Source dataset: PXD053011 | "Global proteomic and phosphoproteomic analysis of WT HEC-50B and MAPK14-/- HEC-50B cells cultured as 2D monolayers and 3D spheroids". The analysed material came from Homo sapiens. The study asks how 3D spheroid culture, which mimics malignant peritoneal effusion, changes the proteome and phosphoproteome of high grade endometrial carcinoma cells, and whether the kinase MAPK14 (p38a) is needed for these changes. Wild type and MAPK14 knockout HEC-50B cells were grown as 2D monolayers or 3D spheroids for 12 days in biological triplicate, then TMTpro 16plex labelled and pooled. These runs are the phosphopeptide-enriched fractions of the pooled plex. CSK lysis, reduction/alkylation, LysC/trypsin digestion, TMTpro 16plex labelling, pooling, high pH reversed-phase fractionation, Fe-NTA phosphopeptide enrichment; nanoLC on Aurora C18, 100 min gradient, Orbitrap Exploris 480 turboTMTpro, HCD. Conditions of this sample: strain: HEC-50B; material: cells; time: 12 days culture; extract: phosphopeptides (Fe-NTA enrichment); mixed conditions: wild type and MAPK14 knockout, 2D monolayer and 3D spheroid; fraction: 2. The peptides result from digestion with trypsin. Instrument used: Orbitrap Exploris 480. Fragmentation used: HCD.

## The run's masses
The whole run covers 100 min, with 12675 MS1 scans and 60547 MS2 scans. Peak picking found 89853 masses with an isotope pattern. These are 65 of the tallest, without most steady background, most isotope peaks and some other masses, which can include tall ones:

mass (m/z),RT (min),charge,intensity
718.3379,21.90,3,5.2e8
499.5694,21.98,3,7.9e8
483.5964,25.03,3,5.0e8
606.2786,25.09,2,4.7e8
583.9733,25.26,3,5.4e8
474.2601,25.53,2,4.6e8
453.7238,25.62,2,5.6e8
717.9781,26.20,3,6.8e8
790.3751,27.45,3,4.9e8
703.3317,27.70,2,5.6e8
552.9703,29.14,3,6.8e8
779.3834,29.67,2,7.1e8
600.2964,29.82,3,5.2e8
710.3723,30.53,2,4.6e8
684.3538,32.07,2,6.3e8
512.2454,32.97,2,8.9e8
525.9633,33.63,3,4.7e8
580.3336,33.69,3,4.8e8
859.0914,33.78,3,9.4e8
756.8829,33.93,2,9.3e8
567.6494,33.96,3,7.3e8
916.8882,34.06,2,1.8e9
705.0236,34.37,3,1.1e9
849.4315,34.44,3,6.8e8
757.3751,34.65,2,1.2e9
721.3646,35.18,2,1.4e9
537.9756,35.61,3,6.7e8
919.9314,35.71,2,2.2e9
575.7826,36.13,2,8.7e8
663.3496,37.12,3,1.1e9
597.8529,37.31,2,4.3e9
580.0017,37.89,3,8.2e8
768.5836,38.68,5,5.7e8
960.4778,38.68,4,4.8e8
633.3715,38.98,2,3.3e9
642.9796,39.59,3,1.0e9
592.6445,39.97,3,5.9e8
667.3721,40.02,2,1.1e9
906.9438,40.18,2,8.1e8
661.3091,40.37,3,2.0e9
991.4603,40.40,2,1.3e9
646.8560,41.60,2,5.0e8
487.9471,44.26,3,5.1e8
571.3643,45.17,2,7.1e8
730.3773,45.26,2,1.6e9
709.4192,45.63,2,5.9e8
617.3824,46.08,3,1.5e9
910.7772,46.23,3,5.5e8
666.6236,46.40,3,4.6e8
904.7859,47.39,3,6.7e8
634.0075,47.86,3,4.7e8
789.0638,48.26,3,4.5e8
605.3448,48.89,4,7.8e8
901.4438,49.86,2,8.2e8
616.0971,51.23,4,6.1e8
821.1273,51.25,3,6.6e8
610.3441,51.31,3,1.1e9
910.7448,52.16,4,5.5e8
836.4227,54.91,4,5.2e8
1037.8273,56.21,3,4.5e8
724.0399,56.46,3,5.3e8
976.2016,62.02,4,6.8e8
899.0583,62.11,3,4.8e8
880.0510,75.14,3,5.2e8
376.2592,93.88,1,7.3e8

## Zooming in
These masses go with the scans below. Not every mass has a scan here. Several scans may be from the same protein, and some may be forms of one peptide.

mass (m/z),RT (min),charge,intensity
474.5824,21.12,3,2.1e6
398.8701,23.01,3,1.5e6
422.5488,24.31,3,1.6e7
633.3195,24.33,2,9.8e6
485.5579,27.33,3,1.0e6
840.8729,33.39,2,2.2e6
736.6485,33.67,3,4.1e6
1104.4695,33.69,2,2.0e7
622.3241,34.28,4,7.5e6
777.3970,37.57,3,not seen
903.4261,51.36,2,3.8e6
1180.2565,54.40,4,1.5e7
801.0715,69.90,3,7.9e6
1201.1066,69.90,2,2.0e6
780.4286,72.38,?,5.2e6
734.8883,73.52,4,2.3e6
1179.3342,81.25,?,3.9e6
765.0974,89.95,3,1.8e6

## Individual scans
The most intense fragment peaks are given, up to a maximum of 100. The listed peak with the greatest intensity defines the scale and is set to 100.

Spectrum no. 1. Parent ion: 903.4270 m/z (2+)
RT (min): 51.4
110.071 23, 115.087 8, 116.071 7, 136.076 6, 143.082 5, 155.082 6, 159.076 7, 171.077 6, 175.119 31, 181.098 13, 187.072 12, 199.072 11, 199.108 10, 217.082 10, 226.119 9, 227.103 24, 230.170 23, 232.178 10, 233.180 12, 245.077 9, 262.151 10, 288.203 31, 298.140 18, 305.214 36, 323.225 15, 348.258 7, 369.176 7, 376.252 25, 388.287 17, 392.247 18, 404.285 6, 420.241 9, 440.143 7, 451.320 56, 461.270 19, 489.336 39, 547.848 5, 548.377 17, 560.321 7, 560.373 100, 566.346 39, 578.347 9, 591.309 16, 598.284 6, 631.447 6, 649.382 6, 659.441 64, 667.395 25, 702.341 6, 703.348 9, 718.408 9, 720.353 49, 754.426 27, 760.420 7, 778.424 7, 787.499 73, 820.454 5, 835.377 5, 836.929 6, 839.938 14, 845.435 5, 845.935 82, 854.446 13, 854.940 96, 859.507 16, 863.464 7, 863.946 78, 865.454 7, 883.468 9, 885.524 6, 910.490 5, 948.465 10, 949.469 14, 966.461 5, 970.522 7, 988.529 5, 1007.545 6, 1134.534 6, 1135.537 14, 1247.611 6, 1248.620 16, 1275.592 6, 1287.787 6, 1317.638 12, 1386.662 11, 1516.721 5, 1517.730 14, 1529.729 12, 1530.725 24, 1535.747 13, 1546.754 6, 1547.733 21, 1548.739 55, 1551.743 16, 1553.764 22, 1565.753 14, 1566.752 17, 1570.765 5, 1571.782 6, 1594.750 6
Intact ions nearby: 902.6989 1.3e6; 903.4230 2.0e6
First choice: (tmtpro)-SS(ph)LGEIDESSELR, probability 90%
Peak identities:
y1	175.119
y2	288.203
cleaved tag	305.214
b1	392.247
b2-H3PO4	461.270
y5	591.309
y6-H2O	702.341
y6	720.353
b5-H3PO4	760.420
y7	835.377
precursor-H3PO4++	854.446
y8	948.465
b7-H3PO4	988.529
y10	1134.534
y11	1247.611

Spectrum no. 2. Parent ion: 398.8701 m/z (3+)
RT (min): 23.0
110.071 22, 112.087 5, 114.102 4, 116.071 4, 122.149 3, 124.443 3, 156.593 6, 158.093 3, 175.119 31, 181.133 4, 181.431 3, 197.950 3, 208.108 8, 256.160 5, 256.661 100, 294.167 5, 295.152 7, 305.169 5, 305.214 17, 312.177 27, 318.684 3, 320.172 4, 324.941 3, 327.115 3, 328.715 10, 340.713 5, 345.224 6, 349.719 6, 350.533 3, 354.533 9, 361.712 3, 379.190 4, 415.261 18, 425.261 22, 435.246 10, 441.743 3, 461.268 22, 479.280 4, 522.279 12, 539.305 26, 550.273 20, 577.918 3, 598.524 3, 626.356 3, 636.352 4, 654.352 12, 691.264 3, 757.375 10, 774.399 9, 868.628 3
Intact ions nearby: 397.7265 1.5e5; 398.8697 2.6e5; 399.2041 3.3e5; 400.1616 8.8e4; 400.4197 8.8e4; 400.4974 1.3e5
First choice: (tmtpro)-SS(ph)PNLHR, probability 70%; or (tmtpro)-S(ph)SPNLHR, probability 25%
Localization is not certain.
Peak identities (first sequence):
imm H	110.071
imm R-NH3	112.087
y2++	156.593
y1-NH3	158.093
y1	175.119
y2-H2O	294.167
y2-NH3	295.152
cleaved tag	305.214
y2	312.177
y5++	318.684
y3	425.261
b2-H3PO4	461.268
y4-NH3	522.279
y4	539.305
y5	636.352

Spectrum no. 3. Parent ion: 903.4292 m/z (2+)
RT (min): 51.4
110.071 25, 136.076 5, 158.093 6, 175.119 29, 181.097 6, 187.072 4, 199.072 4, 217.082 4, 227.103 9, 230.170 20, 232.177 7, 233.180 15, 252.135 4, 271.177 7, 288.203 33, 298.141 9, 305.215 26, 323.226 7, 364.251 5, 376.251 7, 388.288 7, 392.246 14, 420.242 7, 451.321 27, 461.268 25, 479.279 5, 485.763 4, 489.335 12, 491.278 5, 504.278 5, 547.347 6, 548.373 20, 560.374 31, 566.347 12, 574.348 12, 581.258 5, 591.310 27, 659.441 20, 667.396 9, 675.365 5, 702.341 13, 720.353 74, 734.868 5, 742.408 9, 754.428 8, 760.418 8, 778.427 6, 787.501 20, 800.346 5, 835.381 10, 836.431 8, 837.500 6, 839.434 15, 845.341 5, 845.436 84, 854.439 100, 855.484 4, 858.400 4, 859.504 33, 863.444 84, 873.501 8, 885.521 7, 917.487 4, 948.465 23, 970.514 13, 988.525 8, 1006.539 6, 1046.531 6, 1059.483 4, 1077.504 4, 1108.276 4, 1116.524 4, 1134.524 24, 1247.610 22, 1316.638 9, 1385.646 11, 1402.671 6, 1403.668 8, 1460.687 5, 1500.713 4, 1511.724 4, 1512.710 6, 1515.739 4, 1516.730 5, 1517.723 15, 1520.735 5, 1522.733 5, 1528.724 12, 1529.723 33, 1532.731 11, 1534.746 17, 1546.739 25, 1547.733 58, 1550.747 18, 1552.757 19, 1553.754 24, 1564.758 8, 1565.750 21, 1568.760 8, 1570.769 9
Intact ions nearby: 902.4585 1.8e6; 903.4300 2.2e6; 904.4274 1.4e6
The same precursor as scan 1 and at about the same time. Recurring here: that scan's y1, y2, y5, y6, y7, y8, y10 and y11.
First choice: (tmtpro)-SS(ph)LGEIDESSELR, probability 99%
Peak identities:
y1-NH3	158.093
y1	175.119
y2-NH3	271.177
y2	288.203
cleaved tag	305.215
a1	364.251
b1	392.246
b2-H3PO4	461.268
y4	504.278
b3-H3PO4	574.348
y5	591.310
y6-H2O	702.341
y6	720.353
b5-H3PO4	760.418
y7	835.381
precursor-H3PO4++	854.439
b5	858.400
b6-H3PO4	873.501
y8	948.465
b7-H3PO4	988.525
y9	1077.504
y10-H2O	1116.524
y10	1134.524
y11	1247.610
y12-H3PO4	1316.638

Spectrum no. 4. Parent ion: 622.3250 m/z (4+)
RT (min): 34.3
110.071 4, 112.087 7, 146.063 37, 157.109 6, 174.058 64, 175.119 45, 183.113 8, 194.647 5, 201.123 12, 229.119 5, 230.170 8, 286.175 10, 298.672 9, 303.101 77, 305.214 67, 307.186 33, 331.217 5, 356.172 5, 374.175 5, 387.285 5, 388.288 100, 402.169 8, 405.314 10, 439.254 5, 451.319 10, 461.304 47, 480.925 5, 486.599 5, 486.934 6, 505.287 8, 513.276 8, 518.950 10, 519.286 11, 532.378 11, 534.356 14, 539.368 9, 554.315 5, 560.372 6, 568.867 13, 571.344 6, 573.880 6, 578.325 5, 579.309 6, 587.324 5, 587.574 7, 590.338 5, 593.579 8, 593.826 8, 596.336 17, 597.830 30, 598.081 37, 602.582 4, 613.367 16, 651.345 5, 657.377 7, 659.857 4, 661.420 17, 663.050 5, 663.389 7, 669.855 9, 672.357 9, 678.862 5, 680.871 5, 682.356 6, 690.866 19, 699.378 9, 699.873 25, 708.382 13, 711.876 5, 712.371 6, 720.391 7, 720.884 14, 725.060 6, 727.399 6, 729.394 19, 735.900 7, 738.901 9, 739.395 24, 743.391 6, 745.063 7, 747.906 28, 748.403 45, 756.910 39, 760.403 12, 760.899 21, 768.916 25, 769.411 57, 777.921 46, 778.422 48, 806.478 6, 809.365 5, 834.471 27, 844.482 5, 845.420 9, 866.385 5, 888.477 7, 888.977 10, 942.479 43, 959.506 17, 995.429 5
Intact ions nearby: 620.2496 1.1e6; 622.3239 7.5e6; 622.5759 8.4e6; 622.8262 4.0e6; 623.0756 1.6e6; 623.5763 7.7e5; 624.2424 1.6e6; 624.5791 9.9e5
First choice: (ac)-MEVK(tmtpro)PPPGRPQPDS(ph)GRRR, probability 99%
Peak identities:
imm R-NH3	112.087
a1	146.063
y1-H2O	157.109
b1	174.058
y1	175.119
b2	303.101
cleaved tag	305.214
y5-H3PO4++	307.186
y2	331.217
y5++	356.172
a3	374.175
b3	402.169
int PPPGR	505.287
b12+++	554.315
precursor-H3PO4++++	597.830
precursor-H3PO4++++ isotope	598.081
y5-H3PO4	613.367
int EVK(tmtpro)	661.420
y12-H3PO4++	680.871
y13-H3PO4++	729.394
y14-H3PO4++	777.921
y14-H3PO4++ isotope	778.422
a4	806.478
b4	834.471
b13++	888.477
b13++ isotope	888.977

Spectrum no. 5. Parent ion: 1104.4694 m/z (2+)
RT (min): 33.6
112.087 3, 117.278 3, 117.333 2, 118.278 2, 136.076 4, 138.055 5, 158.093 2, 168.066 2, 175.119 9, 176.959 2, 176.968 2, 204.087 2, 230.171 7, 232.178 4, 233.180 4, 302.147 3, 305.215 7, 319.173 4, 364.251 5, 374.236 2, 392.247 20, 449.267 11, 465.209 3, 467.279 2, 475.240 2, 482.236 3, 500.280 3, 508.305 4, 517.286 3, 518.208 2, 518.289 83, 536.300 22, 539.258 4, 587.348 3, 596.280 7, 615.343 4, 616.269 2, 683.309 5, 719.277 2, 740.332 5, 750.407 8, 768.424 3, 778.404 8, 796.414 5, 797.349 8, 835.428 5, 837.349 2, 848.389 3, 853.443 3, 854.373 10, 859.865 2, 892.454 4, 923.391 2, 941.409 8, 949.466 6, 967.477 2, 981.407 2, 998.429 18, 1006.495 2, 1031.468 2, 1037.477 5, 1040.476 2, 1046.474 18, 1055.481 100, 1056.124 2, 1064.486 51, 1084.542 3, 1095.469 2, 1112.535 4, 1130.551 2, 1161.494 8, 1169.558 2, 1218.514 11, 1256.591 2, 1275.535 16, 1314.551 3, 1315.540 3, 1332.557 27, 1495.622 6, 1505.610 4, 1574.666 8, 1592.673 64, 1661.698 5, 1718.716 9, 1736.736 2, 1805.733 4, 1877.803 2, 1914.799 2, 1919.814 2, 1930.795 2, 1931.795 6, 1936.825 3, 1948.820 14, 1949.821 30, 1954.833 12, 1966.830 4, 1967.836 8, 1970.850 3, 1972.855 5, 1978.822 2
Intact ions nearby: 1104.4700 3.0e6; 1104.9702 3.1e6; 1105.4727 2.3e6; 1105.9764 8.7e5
First choice: (tmtpro)-SGS(ph)PYGGGYGSGGGSGGYGSR, probability 99%
Peak identities:
imm R-NH3	112.087
imm Y	136.076
y1-NH3	158.093
y1	175.119
y3-NH3	302.147
cleaved tag	305.215
y3	319.173
a1	364.251
b1	392.247
b2	449.267
y4-NH3	465.209
y4	482.236
b3-H3PO4	518.289
y5	539.258
y6	596.280
b4-H3PO4	615.343
b3	616.269
y7	683.309
y8	740.332
b5-H3PO4	778.404
y9	797.349
b6-H3PO4	835.428
y10-NH3	837.349
y10	854.373
y20-H3PO4++	859.865
b7-H3PO4	892.454
y11-H2O	923.391
y11	941.409
b8-H3PO4	949.466
y12-NH3	981.407
y12	998.429
precursor-H3PO4++	1055.481
precursor-H2O++	1095.469
b9-H3PO4	1112.535
y13	1161.494
b10-H3PO4	1169.558
y14	1218.514
b11-H3PO4	1256.591
y15	1275.535
y16-H2O	1314.551
y16-NH3	1315.540
y16	1332.557
y17	1495.622
y18-H2O	1574.666
y18	1592.673
y19-H3PO4	1661.698
y20-H3PO4	1718.716

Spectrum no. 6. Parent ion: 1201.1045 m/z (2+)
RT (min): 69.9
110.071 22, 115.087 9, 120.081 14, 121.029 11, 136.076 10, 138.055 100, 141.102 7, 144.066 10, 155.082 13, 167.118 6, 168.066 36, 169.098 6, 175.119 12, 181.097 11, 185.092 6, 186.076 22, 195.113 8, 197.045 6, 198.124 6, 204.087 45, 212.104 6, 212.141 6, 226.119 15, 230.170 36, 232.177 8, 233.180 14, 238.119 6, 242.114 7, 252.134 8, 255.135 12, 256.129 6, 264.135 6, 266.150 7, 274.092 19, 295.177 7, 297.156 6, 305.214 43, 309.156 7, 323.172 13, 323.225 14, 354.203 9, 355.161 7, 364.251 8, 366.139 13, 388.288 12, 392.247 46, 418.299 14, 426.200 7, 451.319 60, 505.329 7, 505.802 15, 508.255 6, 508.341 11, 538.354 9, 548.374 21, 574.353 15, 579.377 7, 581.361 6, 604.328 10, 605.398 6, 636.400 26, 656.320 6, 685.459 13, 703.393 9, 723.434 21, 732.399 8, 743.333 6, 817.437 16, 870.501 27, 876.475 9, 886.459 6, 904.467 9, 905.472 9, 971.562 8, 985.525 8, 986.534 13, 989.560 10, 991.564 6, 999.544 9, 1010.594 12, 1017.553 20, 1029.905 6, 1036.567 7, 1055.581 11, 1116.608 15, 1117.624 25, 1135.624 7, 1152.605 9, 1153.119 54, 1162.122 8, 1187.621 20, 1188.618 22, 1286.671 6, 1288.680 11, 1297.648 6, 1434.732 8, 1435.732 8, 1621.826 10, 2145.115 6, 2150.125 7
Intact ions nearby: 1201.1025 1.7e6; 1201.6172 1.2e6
First choice: (tmtpro)-SIS(ph)ENSLVAMDFSGQK(tmtpro), probability 98%
Peak identities:
imm F	120.081
cleaved tag	305.214
a1	364.251
b1	392.247
y1	451.319
b2	505.329
b3-H3PO4	574.353
y2	579.377
y3	636.400
b4-H3PO4	703.393
y4	723.434
b5-H3PO4	817.437
y5	870.501
b6-H3PO4	904.467
b6-H3PO4 isotope	905.472
y6	985.525
b7-H3PO4	1017.553
y9	1286.671

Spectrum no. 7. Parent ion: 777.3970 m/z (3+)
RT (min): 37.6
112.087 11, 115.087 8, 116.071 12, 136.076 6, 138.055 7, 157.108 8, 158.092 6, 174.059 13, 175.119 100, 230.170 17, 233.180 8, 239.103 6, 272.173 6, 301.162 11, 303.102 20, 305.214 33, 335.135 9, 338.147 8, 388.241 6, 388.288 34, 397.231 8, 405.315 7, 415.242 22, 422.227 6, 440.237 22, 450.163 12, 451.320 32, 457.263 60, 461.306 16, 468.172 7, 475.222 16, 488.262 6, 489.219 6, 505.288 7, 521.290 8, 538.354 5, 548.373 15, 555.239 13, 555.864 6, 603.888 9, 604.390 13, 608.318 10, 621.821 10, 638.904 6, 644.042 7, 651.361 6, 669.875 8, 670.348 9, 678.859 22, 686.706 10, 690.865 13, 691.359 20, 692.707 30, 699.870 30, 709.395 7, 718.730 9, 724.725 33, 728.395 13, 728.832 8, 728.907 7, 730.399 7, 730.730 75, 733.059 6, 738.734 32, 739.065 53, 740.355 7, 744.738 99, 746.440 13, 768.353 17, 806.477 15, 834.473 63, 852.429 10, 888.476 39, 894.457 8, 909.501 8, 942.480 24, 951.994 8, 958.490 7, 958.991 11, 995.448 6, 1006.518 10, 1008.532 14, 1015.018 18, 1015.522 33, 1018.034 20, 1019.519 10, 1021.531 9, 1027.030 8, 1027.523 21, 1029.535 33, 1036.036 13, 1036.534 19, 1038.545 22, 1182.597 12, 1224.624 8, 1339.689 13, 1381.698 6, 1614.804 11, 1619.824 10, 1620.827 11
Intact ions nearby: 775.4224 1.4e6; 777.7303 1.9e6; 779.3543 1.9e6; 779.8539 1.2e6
Compared with scan 4, the neutral mass is about 156.10 Da lighter. Recurring here: scan 4's b1, b2, b4, b13++ and y1.
First choice: (ac)-MEVK(tmtpro)PPPGRPQPDS(ph)GRR, probability 90%
Peak identities:
imm R-NH3	112.087
y1-H2O	157.108
y1-NH3	158.092
b1	174.059
y1	175.119
b2	303.102
cleaved tag	305.214
y3	388.241
y4-H3PO4	457.263
int PPPGR	505.288
y4	555.239
b9++	669.875
y13-H3PO4++	699.870
b10-H2O++	709.395
precursor-H3PO4+++	744.738
a4	806.477
b4	834.473
b13++	888.476
y8-H3PO4	894.457

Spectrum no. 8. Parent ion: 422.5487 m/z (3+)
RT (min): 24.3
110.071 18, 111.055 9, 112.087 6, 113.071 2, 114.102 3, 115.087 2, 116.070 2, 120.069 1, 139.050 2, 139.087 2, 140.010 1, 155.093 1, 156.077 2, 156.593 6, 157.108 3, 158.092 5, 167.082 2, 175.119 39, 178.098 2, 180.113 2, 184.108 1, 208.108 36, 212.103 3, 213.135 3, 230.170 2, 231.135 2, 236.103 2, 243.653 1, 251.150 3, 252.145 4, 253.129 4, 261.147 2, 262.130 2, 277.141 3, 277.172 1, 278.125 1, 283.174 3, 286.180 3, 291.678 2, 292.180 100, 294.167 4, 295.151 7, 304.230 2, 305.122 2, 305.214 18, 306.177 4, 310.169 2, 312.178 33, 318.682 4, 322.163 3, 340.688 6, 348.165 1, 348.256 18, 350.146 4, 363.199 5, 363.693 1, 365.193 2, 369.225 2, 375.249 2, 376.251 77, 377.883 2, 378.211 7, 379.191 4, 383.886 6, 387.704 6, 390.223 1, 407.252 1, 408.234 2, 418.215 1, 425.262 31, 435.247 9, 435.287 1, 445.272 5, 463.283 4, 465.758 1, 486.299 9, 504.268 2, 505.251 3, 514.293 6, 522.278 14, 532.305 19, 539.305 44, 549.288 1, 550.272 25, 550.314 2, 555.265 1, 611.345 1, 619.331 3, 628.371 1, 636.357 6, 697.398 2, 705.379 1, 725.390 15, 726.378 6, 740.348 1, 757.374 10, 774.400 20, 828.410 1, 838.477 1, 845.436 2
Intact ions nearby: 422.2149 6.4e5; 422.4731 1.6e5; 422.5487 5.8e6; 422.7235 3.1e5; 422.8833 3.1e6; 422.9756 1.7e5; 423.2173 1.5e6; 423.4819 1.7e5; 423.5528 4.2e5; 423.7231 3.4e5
First choice: (tmtpro)-ASS(ph)PNLHR, probability 95%
Peak identities:
imm H	110.071
imm R-NH3	112.087
y2++	156.593
y1-H2O	157.108
y1-NH3	158.092
y1	175.119
int PN-CO	184.108
int PN	212.103
y3++	213.135
int LH	251.150
y2-H2O	294.167
y2-NH3	295.151
cleaved tag	305.214
y5-NH3++	310.169
y2	312.178
y5++	318.682
a1	348.256
int NLH	365.193
b1	376.251
y3-H2O	407.252
y3-NH3	408.234
y3	425.262
a2	435.287
b2-H2O	445.272
b2	463.283
y4-NH3	522.278
b3-H3PO4	532.305
y4	539.305
y5-NH3	619.331
y5	636.357
y6-H3PO4	705.379

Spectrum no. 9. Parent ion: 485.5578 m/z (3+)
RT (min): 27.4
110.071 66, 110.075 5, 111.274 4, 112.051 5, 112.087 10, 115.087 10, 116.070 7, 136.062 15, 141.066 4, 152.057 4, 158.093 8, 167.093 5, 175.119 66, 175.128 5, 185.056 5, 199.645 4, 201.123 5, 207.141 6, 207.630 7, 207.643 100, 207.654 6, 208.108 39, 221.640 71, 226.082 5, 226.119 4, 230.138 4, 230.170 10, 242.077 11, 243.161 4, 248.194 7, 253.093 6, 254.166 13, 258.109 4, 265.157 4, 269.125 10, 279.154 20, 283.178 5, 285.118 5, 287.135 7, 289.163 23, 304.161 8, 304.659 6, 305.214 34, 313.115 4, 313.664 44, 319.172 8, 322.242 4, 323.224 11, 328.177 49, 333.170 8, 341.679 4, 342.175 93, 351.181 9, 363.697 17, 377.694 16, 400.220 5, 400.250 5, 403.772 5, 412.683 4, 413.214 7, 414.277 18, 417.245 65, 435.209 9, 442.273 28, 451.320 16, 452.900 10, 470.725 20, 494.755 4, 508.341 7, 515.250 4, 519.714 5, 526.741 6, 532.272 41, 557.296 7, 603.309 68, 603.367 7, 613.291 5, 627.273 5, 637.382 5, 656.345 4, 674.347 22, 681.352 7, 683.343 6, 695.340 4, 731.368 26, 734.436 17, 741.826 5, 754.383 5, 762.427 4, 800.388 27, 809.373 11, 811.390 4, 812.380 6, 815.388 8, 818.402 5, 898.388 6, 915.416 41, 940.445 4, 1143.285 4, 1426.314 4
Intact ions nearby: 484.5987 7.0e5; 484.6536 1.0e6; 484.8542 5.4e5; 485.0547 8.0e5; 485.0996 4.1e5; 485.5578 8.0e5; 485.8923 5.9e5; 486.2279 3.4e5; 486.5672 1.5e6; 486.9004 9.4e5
First choice: (tmtpro)-HDS(ph)GAADLER, probability 99%
Peak identities:
imm H	110.071
imm R-NH3	112.087
y1-NH3	158.093
y1	175.119
b1++	221.640
int AAD	258.109
b2++	279.154
y2-NH3	287.135
y2	304.161
cleaved tag	305.214
b3-H3PO4++	313.664
b4-H3PO4++	342.175
b5-H3PO4++	377.694
y3-NH3	400.220
b6-H3PO4++	413.214
a1	414.277
y3	417.245
b1	442.273
precursor-H3PO4+++	452.900
b7-H3PO4++	470.725
y4-NH3	515.250
b7++	519.714
y4	532.272
b2	557.296
y5	603.309
y6	674.347
b4-H3PO4	683.343
y7	731.368
b5-H3PO4	754.383
y8-H3PO4	800.388
y9-H3PO4	915.416
b7-H3PO4	940.445

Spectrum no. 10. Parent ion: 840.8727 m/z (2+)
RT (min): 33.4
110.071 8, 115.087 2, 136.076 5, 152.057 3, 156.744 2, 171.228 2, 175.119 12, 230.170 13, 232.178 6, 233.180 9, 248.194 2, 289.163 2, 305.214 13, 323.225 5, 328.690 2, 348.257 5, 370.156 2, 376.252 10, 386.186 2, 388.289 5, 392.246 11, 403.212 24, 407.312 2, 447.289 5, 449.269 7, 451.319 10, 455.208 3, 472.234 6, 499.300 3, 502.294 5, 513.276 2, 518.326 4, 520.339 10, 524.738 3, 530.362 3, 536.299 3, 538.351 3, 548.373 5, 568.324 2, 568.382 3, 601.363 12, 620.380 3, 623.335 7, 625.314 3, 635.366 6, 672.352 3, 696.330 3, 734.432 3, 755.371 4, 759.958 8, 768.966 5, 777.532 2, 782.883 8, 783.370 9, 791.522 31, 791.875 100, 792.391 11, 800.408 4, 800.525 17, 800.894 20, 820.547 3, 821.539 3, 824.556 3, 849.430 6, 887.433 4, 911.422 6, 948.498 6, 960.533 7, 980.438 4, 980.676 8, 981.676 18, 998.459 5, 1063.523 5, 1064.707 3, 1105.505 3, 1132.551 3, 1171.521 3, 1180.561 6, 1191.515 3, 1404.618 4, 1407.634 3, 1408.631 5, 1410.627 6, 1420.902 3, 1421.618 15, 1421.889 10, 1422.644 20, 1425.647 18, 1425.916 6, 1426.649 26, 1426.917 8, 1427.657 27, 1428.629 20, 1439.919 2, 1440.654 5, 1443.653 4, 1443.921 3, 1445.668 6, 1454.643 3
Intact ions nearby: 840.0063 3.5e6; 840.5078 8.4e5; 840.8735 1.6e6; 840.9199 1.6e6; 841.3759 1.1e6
First choice: (tmtpro)-SGC(cam)SSQSIS(ph)PMR, probability 99%
Peak identities:
y1	175.119
cleaved tag	305.214
y3-NH3	386.186
b1	392.246
y3	403.212
b2	449.269
y4-H3PO4	472.234
y6-H3PO4	672.352
b4	696.330
a5	755.371
b5	783.370
y7-H3PO4	800.408
y8-H3PO4	887.433
b6	911.422
b7-H2O	980.438
b7	998.459
b9-H3PO4	1180.561
y11-H3PO4	1191.515

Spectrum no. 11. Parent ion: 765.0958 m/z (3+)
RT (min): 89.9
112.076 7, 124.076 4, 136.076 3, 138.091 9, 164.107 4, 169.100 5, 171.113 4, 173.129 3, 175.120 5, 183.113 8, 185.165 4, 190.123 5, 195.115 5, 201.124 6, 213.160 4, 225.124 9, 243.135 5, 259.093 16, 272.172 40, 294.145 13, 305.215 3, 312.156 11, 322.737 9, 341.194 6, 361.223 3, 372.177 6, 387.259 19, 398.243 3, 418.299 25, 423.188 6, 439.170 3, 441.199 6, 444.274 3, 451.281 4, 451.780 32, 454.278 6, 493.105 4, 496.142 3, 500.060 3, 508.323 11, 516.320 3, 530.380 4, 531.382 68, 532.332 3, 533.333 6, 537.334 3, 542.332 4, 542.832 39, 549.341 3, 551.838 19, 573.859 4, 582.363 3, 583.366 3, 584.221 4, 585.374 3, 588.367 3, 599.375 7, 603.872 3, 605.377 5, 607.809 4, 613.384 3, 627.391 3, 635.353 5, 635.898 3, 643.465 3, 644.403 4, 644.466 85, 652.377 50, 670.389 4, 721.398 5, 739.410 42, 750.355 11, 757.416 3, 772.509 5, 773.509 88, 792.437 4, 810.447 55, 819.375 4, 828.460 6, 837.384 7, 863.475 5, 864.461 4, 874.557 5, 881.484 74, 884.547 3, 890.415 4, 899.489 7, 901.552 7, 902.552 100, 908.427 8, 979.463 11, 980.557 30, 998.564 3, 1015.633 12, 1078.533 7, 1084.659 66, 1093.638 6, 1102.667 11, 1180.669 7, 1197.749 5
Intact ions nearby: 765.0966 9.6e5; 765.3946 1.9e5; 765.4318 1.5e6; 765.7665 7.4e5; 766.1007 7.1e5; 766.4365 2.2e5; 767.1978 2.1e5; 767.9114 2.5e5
First choice: (tmtpro)-IIIEELSLVAASPTLS(ph)PR, probability 99%
Peak identities:
int VA	171.113
int LS-CO	173.129
y1	175.120
int LS-H2O	183.113
int LV-CO	185.165
int LS	201.124
int LV	213.160
int IE-H2O	225.124
int IE	243.135
int EE	259.093
y2	272.172
cleaved tag	305.215
y3-H3PO4	341.194
int IEE	372.177
b1	418.299
y3	439.170
y4-H3PO4	454.278
b2	531.382
b3	644.466
y6-H3PO4	652.377
y7-H3PO4	739.410
y6	750.355
b4	773.509
y8-H3PO4	810.447
y7-H2O	819.375
y7	837.384
a5	874.557
y9-H3PO4	881.484
b5-H2O	884.547
y8-H2O	890.415
b5	902.552
y8	908.427
y9	979.463
y10-H3PO4	980.557
b6	1015.633
y10	1078.533
b7-H2O	1084.659
y11-H3PO4	1093.638
b7	1102.667
y12-H3PO4	1180.669
b8-H2O	1197.749

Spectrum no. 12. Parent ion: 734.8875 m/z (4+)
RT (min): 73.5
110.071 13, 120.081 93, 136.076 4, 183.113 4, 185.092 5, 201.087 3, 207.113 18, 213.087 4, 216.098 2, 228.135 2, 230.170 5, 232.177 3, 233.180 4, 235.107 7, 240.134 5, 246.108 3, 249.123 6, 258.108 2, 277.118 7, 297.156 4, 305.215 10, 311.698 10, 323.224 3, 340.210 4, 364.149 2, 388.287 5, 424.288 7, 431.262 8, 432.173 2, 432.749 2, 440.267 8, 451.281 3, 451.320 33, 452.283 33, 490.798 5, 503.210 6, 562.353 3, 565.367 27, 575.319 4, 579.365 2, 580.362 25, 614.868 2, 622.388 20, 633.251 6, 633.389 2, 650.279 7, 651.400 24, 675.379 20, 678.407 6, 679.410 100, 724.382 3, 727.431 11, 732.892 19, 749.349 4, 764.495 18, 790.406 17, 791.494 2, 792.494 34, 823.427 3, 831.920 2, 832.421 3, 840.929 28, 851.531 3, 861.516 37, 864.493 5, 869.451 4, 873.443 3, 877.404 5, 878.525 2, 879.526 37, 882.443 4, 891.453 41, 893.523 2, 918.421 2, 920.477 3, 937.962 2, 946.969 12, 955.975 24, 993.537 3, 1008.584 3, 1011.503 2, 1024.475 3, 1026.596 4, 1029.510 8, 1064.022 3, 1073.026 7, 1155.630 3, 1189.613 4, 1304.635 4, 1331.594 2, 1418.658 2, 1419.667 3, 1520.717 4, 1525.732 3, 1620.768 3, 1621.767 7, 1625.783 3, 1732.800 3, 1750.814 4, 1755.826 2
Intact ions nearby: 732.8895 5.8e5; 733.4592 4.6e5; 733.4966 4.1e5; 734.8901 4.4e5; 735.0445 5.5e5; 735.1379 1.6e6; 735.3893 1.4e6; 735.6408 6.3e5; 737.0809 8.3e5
First choice: (tmtpro)-FIGGLSFETTDDSLREHFEK(tmtpro), probability 99%
Peak identities:
imm H	110.071
imm F	120.081
int SF-CO	207.113
int IGG	228.135
int SF	235.107
int FE-CO	249.123
int FE	277.118
cleaved tag	305.215
int SFE	364.149
a1	424.288
y4++	432.749
y1	451.320
b1	452.283
y2-H2O	562.353
b2	565.367
y6++	575.319
y2	580.362
b3	622.388
y8++	675.379
b4	679.410
y9-NH3++	724.382
y3	727.431
y9++	732.892
a5	764.495
y10++	790.406
b5	792.494
y11-H2O++	831.920
y11-NH3++	832.421
y11++	840.929
a6	851.531
b6-H2O	861.516
y4	864.493
b6	879.526
y12-H2O++	882.443
y12++	891.453
y13-H2O++	946.969
y13++	955.975
y5	993.537
b7-H2O	1008.584
b7	1026.596
y14++	1029.510
y15-H2O++	1064.022
y15++	1073.026
b8	1155.630

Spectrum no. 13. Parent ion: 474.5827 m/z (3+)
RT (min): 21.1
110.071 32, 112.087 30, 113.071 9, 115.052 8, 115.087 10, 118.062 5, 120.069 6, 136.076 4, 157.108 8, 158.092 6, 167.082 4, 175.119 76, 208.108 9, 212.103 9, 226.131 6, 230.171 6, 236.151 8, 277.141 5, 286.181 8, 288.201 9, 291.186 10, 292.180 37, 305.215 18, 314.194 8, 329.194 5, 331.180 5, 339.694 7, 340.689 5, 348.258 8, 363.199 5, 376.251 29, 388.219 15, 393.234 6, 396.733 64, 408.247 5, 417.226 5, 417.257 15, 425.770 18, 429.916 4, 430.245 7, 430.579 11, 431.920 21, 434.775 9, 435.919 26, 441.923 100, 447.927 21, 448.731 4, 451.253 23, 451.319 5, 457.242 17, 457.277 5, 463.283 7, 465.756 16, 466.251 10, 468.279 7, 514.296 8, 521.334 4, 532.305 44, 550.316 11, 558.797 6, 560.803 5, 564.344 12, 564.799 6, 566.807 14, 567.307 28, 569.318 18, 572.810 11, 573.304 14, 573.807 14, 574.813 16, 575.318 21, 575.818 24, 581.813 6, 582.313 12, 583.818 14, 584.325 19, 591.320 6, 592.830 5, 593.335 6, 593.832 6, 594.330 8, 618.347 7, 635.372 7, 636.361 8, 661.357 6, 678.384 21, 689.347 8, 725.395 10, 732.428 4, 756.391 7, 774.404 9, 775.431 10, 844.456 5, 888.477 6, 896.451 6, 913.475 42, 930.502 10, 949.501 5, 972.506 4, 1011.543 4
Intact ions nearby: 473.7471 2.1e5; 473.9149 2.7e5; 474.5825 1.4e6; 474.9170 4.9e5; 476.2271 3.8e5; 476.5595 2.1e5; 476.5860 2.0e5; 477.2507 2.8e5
Compared with scan 8, the neutral mass is about 156.10 Da heavier. Shared peaks include that scan's b1, b2 and y1. Moved by the same mass, divided by the ion's charge: that scan's y2 to 468.279 (y3 here), y3++ to 291.186 (y4++ here), y5++ to 396.733 (y6++ here).
First choice: (tmtpro)-ASS(ph)PNLHRR, probability 98%
Peak identities:
imm H	110.071
imm R-NH3	112.087
y1-H2O	157.108
y1-NH3	158.092
y1	175.119
y3-NH3++	226.131
y4++	291.186
cleaved tag	305.215
y2-NH3	314.194
y5-NH3++	339.694
a1	348.258
b1	376.251
y6-NH3++	388.219
y6++	396.733
precursor-H3PO4+++	441.923
y3-NH3	451.253
b2	463.283
y3	468.279
b3-H3PO4	532.305
int PNLHR	618.347
y5-NH3	678.384
y6-NH3	775.431

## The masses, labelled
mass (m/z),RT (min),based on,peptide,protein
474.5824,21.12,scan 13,(tmtpro)-ASS(ph)PNLHRR,NEK3
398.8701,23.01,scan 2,(tmtpro)-SS(ph)PNLHR (site uncertain),NEK3
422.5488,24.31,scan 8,(tmtpro)-ASS(ph)PNLHR,NEK3
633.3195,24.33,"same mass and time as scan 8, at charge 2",(tmtpro)-ASS(ph)PNLHR,NEK3
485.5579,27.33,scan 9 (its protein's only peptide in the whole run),(tmtpro)-HDS(ph)GAADLER,HYPK (rests on one peptide)
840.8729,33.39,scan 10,(tmtpro)-SGC(cam)SSQSIS(ph)PMR,GRB14
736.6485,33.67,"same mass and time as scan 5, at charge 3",(tmtpro)-SGS(ph)PYGGGYGSGGGSGGYGSR,HNRNPA3
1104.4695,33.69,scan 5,(tmtpro)-SGS(ph)PYGGGYGSGGGSGGYGSR,HNRNPA3
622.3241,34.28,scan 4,(ac)-MEVK(tmtpro)PPPGRPQPDS(ph)GRRR,HNRNPA3
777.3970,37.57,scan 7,(ac)-MEVK(tmtpro)PPPGRPQPDS(ph)GRR,HNRNPA3
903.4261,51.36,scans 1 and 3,(tmtpro)-SS(ph)LGEIDESSELR,PKN2
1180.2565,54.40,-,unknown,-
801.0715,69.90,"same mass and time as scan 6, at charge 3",(tmtpro)-SIS(ph)ENSLVAMDFSGQK(tmtpro),GRB14
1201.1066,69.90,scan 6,(tmtpro)-SIS(ph)ENSLVAMDFSGQK(tmtpro),GRB14
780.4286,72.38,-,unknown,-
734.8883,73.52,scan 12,(tmtpro)-FIGGLSFETTDDSLREHFEK(tmtpro),HNRNPA3
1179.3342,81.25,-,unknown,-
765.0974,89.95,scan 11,(tmtpro)-IIIEELSLVAASPTLS(ph)PR,PKN2

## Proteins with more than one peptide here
- Scans 1, 3 and 11: 2 peptides of Serine/threonine-protein kinase N2 (PKN2, Q16513). These scans cover residues 291-308 and 582-594 of its 984 residues.
- Scans 2, 8 and 13: 3 peptides of Serine/threonine-protein kinase Nek3 (NEK3, P51956). These scans cover residues 353-361 of its 506 residues.
- Scans 4, 5, 7 and 12: 4 peptides of Heterogeneous nuclear ribonucleoprotein A3 (HNRNPA3, P51991). These scans cover residues 1-18, 38-57 and 356-376 of its 378 residues.
- Scans 6 and 10: 2 peptides of Growth factor receptor-bound protein 14 (GRB14, Q14449). These scans cover residues 358-385 of its 540 residues.